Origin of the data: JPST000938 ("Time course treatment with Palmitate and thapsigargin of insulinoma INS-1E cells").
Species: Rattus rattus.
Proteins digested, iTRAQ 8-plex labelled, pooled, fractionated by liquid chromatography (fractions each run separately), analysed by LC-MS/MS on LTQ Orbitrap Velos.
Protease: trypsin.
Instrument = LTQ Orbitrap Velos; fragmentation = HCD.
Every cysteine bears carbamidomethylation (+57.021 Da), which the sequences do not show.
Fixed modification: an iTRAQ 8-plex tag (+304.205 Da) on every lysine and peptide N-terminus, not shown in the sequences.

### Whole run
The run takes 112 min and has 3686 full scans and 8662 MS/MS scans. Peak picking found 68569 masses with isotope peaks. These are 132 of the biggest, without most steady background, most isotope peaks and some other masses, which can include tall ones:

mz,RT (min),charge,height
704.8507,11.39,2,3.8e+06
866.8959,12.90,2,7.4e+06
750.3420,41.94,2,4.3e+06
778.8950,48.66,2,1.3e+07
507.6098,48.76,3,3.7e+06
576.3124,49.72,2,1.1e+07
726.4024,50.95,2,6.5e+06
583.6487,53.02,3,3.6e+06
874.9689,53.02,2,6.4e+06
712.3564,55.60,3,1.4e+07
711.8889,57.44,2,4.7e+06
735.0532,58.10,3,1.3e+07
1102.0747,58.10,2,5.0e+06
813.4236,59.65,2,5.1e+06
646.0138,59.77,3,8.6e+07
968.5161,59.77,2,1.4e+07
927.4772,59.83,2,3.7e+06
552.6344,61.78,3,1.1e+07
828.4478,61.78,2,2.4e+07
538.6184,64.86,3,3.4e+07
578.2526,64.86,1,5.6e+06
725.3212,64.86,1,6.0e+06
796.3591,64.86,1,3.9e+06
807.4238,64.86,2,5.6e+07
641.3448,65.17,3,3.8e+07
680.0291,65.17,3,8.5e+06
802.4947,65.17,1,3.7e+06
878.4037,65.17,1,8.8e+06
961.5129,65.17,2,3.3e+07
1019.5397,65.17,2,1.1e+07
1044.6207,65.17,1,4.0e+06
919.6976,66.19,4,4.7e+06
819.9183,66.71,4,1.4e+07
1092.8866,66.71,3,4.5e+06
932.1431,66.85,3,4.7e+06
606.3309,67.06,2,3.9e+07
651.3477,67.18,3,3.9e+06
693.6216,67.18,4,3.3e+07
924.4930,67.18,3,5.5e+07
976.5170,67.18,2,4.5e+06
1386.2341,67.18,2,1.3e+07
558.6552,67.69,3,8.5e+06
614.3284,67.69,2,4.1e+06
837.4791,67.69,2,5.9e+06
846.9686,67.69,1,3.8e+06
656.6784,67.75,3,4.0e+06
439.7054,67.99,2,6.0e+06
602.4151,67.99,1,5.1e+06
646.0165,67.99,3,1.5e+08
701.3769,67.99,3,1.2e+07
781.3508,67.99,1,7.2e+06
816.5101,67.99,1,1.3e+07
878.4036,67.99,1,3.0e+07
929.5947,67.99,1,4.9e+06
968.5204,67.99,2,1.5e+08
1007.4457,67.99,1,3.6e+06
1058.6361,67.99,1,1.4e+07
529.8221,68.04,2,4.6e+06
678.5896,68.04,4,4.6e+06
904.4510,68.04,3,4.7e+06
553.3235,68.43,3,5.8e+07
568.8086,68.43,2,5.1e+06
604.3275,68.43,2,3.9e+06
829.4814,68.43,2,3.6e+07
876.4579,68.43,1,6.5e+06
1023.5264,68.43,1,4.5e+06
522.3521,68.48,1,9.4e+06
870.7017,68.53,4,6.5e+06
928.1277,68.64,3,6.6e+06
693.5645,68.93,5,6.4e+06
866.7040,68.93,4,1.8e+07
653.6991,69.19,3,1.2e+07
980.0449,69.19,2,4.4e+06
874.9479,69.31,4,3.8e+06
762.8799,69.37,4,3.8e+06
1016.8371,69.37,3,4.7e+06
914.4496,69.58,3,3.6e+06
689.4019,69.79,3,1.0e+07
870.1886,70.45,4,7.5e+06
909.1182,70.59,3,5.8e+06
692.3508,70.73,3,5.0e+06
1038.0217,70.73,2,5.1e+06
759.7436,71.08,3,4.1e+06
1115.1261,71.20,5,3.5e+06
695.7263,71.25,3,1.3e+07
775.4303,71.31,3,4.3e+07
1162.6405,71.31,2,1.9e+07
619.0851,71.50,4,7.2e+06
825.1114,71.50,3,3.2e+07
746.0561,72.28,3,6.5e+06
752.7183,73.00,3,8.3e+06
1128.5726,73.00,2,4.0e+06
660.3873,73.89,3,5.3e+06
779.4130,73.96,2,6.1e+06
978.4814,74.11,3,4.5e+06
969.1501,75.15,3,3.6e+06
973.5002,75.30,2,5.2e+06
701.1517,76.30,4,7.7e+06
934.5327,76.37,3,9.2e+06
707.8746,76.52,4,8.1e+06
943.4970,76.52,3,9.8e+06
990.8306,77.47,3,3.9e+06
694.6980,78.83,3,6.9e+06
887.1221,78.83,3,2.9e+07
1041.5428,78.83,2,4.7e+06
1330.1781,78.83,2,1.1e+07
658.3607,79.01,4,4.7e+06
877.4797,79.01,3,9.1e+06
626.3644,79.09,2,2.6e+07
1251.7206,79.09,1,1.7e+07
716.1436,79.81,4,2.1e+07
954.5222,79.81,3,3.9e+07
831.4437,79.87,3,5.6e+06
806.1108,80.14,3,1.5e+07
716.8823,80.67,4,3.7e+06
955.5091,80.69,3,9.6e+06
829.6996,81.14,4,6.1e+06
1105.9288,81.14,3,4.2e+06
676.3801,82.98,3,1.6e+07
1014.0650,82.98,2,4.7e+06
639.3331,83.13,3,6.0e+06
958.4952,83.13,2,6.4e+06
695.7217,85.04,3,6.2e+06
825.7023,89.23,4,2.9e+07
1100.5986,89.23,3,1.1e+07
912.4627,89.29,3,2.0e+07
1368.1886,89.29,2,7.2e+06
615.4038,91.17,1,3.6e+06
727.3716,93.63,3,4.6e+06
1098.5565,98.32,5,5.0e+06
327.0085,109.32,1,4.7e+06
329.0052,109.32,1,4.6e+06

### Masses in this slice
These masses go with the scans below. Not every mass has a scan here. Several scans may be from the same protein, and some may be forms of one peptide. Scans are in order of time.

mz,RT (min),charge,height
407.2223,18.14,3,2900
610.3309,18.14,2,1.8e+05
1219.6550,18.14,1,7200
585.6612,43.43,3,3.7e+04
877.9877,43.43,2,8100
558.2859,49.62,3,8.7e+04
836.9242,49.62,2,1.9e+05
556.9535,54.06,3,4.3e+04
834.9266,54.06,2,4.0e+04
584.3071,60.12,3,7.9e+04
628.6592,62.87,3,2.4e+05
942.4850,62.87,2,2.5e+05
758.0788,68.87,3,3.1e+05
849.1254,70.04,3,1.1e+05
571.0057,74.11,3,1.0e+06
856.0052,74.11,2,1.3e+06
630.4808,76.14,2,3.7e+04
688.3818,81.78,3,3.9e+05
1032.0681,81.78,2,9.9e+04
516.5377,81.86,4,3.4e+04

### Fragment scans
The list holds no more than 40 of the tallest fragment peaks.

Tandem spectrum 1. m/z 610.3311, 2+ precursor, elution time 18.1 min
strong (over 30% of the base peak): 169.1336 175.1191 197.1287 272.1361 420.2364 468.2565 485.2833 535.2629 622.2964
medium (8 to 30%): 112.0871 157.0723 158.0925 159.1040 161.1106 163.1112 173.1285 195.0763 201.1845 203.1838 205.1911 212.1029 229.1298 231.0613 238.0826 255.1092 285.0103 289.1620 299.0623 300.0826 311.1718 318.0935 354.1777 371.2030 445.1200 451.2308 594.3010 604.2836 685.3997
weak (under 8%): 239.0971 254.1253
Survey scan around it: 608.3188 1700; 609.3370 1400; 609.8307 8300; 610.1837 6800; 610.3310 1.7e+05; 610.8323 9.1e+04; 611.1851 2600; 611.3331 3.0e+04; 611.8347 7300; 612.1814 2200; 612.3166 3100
Peptide call: DDSIPVNR (99%)
Fragment annotation:
* 175.1191 = y1
* 289.1620 = y2
* 485.2833 = y4
* 685.3997 = y6
* 420.2364 = b1
* 535.2629 = b2
* 622.2964 = b3
* 158.0925 = y1-NH3
* 272.1361 = y2-NH3
* 371.2030 = y3-NH3
* 468.2565 = y4-NH3
* 604.2836 = b3-H2O
* 594.3010 = a3
* 169.1336 = PV-CO internal
* 197.1287 = PV internal
* 311.1718 = PVN internal
* 112.0871 = imm. R-NH3

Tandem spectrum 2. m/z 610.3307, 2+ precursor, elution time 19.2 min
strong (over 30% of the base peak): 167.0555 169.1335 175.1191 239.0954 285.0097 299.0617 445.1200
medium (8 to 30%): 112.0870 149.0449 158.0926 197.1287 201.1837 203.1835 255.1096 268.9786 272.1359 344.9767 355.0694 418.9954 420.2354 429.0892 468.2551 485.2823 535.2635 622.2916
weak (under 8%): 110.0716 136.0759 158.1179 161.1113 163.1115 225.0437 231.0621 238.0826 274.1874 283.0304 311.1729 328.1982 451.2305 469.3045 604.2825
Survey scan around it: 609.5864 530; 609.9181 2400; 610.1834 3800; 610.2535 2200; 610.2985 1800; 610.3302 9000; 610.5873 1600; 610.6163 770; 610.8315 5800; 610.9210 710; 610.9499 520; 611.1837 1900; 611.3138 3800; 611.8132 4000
The same precursor as scan 1. Recurring here: that scan's b1, b2, b3, y1 and y4.
Peptide call: DDSIPVNR (99%)
Fragment annotation:
* 175.1191 = y1
* 485.2823 = y4
* 420.2354 = b1
* 535.2635 = b2
* 622.2916 = b3
* 158.0926 = y1-NH3
* 272.1359 = y2-NH3
* 468.2551 = y4-NH3
* 604.2825 = b3-H2O
* 311.1729 = PVN internal
* 112.0870 = imm. R-NH3

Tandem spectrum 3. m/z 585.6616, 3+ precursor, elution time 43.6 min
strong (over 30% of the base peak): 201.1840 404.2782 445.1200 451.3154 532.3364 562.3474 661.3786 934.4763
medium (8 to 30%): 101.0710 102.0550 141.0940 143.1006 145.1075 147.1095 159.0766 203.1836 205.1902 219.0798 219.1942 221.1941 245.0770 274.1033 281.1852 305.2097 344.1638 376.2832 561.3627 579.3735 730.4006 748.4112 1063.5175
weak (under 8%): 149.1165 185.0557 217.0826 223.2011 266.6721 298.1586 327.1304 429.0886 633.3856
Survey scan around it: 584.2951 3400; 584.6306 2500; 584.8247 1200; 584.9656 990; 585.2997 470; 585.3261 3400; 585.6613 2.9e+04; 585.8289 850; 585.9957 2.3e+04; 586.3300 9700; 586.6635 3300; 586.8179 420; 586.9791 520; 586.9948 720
Peptide call: VQESADELQK (99%)
Fragment annotation:
* 451.3154 = y1
* 579.3735 = y2
* 404.2782 = b1
* 532.3364 = b2
* 661.3786 = b3
* 748.4112 = b4
* 934.4763 = b6
* 1063.5175 = b7
* 561.3627 = y2-H2O
* 562.3474 = y2-NH3
* 730.4006 = b4-H2O
* 376.2832 = a1
* 633.3856 = a3
* 159.0766 = SA internal
* 217.0826 = ES internal
* 245.0770 = DE internal
* 274.1033 = SAD internal
* 101.0710 = imm. Q
* 102.0550 = imm. E
* 305.2097 = intact tag

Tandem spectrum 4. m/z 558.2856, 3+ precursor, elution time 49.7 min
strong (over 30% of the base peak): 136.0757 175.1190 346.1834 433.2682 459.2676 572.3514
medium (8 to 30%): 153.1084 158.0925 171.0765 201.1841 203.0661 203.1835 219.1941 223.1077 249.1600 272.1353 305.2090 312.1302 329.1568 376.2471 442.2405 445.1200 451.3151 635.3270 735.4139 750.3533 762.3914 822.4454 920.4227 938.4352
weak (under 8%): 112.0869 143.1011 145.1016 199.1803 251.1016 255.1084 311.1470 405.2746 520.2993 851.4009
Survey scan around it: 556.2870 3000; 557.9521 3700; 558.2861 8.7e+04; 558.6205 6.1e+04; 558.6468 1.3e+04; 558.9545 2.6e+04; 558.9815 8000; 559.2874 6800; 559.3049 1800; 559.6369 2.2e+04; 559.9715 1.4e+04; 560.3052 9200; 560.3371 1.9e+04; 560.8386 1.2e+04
Peptide call: QSDDTSYLLGNR (99%)
Fragment annotation:
* 175.1190 = y1
* 346.1834 = y3
* 459.2676 = y4
* 572.3514 = y5
* 735.4139 = y6
* 822.4454 = y7
* 433.2682 = b1
* 520.2993 = b2
* 635.3270 = b3
* 750.3533 = b4
* 851.4009 = b5
* 938.4352 = b6
* 158.0925 = y1-NH3
* 272.1353 = y2-NH3
* 329.1568 = y3-NH3
* 442.2405 = y4-NH3
* 920.4227 = b6-H2O
* 405.2746 = a1
* 203.0661 = SD internal
* 223.1077 = SY-CO internal
* 251.1016 = SY internal
* 112.0869 = imm. R-NH3
* 136.0757 = imm. Y
* 305.2090 = intact tag

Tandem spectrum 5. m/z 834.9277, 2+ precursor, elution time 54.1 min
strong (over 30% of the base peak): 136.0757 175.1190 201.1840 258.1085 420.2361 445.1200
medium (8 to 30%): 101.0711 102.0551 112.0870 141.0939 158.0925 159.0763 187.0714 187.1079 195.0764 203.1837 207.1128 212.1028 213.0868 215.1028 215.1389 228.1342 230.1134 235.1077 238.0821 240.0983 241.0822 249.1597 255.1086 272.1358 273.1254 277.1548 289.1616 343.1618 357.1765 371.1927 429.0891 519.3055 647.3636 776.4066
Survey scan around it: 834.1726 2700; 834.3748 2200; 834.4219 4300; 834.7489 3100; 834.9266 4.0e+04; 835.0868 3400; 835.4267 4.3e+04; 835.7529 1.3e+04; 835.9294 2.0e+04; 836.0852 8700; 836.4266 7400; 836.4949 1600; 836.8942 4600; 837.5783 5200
Peptide call: DVQELYAAGENR (99%)
Fragment annotation:
* 175.1190 = y1
* 289.1616 = y2
* 420.2361 = b1
* 519.3055 = b2
* 647.3636 = b3
* 776.4066 = b4
* 158.0925 = y1-NH3
* 272.1358 = y2-NH3
* 159.0763 = GE-CO internal
* 187.0714 = GE internal
* 207.1128 = YA-CO internal
* 228.1342 = VQ internal
* 230.1134 = QE-CO internal
* 235.1077 = YA internal
* 240.0983 = QE-H2O internal
* 249.1597 = LY-CO internal
* 258.1085 = QE internal
* 277.1548 = LY internal
* 357.1765 = VQE internal
* 371.1927 = QEL internal
* 101.0711 = imm. Q
* 102.0551 = imm. E
* 112.0870 = imm. R-NH3
* 136.0757 = imm. Y

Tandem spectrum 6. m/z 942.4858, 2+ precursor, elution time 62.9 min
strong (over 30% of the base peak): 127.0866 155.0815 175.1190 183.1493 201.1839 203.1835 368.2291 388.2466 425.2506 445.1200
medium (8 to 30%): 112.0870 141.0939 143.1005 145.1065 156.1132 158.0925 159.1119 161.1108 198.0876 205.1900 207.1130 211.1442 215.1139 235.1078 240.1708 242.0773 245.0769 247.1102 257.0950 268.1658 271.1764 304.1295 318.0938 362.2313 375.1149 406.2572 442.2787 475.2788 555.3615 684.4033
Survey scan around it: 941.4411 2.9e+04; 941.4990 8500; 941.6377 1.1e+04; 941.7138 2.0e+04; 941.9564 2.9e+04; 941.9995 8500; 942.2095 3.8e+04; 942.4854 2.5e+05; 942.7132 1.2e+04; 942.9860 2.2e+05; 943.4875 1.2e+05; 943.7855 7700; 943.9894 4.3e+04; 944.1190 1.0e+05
Peptide call: TSFSVGSDDELGPIR (90%)
Fragment annotation:
* 175.1190 = y1
* 442.2787 = y4
* 555.3615 = y5
* 684.4033 = y6
* 406.2572 = b1
* 158.0925 = y1-NH3
* 271.1764 = y2-NH3
* 368.2291 = y3-NH3
* 425.2506 = y4-NH3
* 475.2788 = b2-H2O
* 268.1658 = LGP internal
* 318.0938 = SDD internal
* 375.1149 = GSDD internal
* 112.0870 = imm. R-NH3

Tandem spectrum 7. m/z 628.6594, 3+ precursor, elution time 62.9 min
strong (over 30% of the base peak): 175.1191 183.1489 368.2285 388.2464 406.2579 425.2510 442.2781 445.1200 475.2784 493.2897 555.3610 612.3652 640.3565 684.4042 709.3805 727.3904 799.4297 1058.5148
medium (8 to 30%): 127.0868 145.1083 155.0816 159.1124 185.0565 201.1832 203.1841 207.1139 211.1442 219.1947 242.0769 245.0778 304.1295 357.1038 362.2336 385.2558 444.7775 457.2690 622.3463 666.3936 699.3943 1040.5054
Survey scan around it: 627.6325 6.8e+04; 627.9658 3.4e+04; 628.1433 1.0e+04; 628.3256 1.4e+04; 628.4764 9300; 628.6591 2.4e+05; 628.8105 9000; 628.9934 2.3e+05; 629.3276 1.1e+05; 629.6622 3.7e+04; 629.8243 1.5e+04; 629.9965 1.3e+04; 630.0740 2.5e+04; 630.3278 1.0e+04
The same neutral mass as scan 6, in a different charge state and at about the same time. Recurring here: that scan's b1, y1, y4, y5 and y6.
Peptide call: TSFSVGSDDELGPIR (99%)
Fragment annotation:
* 175.1191 = y1
* 385.2558 = y3
* 442.2781 = y4
* 555.3610 = y5
* 684.4042 = y6
* 799.4297 = y7
* 1058.5148 = y10
* 406.2579 = b1
* 493.2897 = b2
* 640.3565 = b3
* 727.3904 = b4
* 368.2285 = y3-NH3
* 425.2510 = y4-NH3
* 666.3936 = y6-H2O
* 1040.5054 = y10-H2O
* 475.2784 = b2-H2O
* 622.3463 = b3-H2O
* 709.3805 = b4-H2O
* 612.3652 = a3
* 699.3943 = a4
* 127.0868 = GP-CO internal
* 155.0816 = GP internal
* 183.1489 = PI-CO internal
* 211.1442 = PI internal
* 245.0778 = DE internal

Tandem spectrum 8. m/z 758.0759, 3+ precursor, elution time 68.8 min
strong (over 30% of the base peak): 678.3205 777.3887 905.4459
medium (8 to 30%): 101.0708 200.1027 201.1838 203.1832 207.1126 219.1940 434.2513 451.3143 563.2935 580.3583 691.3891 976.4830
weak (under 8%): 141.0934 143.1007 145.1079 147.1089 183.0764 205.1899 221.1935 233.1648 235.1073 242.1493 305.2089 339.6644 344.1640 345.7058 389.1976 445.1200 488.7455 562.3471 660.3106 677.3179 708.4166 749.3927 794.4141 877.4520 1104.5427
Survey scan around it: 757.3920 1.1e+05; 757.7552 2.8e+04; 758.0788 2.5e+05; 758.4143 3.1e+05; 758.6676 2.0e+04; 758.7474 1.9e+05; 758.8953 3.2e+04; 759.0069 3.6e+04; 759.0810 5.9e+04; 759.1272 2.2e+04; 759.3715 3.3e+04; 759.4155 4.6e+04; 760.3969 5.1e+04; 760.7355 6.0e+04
Peptide call: EEDVQAQISFLQEK (99%)
Fragment annotation:
* 451.3143 = y1
* 580.3583 = y2
* 708.4166 = y3
* 434.2513 = b1
* 563.2935 = b2
* 678.3205 = b3
* 777.3887 = b4
* 905.4459 = b5
* 976.4830 = b6
* 1104.5427 = b7
* 562.3471 = y2-H2O
* 691.3891 = y3-NH3
* 345.7058 = y3-H2O²⁺
* 660.3106 = b3-H2O
* 749.3927 = a4
* 877.4520 = a5
* 200.1027 = QA internal
* 207.1126 = SF-CO internal
* 235.1073 = SF internal
* 242.1493 = QI internal
* 101.0708 = imm. Q
* 305.2089 = intact tag

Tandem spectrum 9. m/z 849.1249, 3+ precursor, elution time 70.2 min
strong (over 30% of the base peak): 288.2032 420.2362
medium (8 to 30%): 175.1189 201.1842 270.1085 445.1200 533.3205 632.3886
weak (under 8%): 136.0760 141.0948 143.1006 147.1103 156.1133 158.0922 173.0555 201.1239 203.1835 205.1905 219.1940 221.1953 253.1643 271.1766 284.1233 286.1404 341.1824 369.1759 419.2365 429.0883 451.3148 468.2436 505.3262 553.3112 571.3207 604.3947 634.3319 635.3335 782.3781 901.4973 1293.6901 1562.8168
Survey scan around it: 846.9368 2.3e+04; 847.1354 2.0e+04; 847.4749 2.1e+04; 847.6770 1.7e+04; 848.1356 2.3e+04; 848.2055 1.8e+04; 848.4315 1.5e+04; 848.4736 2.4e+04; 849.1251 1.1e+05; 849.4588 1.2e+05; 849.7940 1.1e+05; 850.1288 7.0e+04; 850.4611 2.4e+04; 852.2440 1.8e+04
Peptide call: not identified

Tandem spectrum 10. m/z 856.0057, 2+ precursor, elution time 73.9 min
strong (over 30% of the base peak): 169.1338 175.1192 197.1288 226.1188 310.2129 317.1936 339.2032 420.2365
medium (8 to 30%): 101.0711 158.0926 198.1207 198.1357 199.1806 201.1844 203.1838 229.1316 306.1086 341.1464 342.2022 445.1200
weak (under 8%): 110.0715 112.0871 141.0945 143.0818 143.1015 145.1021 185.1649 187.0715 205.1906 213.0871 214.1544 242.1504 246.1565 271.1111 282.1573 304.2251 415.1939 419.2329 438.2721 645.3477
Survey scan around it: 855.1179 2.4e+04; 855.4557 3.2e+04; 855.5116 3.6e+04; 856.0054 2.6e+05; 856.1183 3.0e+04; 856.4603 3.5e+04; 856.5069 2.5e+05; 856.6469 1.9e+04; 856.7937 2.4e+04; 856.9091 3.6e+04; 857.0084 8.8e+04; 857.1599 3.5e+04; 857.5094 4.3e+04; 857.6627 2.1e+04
Peptide call: DPQLVPVLIDAAR (90%)
Fragment annotation:
* 175.1192 = y1
* 246.1565 = y2
* 317.1936 = y3
* 420.2365 = b1
* 645.3477 = b3
* 158.0926 = y1-NH3
* 229.1316 = y2-NH3
* 415.1939 = y4-NH3
* 310.2129 = LVP internal
* 339.2032 = PQL internal
* 342.2022 = LID internal
* 438.2721 = PQLV internal
* 101.0711 = imm. Q
* 112.0871 = imm. R-NH3

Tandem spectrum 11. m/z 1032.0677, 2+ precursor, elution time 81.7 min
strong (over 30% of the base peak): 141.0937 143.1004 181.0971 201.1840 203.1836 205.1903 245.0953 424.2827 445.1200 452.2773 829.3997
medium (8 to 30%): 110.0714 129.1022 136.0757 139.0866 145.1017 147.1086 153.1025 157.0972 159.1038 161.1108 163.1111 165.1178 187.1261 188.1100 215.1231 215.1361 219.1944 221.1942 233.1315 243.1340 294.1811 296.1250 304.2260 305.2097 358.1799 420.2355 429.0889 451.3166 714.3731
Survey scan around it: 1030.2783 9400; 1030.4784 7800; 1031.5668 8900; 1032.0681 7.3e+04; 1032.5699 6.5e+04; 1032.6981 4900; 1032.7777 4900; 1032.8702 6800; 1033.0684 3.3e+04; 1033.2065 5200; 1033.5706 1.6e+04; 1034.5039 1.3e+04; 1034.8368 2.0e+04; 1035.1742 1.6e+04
Peptide call: FFDDPM[Oxidation]LLELAK (90%)
Fragment annotation:
* 451.3166 = y1
* 452.2773 = b1
* 714.3731 = b3
* 829.3997 = b4
* 424.2827 = a1
* 305.2097 = intact tag

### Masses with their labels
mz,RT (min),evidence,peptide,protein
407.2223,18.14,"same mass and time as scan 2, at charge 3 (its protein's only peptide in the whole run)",DDSIPVNR,Etfdh (rests on one peptide)
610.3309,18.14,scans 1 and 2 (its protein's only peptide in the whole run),DDSIPVNR,Etfdh (rests on one peptide)
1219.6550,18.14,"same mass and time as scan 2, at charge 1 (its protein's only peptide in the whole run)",DDSIPVNR,Etfdh (rests on one peptide)
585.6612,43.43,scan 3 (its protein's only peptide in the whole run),VQESADELQK,Arf5 (rests on one peptide)
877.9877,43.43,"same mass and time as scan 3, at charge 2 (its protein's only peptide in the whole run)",VQESADELQK,Arf5 (rests on one peptide)
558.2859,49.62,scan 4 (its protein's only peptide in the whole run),QSDDTSYLLGNR,Stra6l (rests on one peptide)
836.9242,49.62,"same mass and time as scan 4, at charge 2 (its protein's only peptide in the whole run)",QSDDTSYLLGNR,Stra6l (rests on one peptide)
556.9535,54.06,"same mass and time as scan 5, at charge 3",DVQELYAAGENR,Anxa11
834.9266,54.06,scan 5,DVQELYAAGENR,Anxa11
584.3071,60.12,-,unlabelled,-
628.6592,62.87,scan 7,TSFSVGSDDELGPIR,Arhgap35
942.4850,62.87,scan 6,TSFSVGSDDELGPIR,Arhgap35
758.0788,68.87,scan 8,EEDVQAQISFLQEK,Akap9
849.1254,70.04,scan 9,unlabelled,-
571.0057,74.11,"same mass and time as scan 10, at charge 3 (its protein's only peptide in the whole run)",DPQLVPVLIDAAR,Nsdhl (rests on one peptide)
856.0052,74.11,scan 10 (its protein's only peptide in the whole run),DPQLVPVLIDAAR,Nsdhl (rests on one peptide)
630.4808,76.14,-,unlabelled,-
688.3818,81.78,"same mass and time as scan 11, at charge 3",FFDDPM[Oxidation]LLELAK,Eftud2
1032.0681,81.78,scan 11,FFDDPM[Oxidation]LLELAK,Eftud2
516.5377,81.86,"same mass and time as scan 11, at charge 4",FFDDPM[Oxidation]LLELAK,Eftud2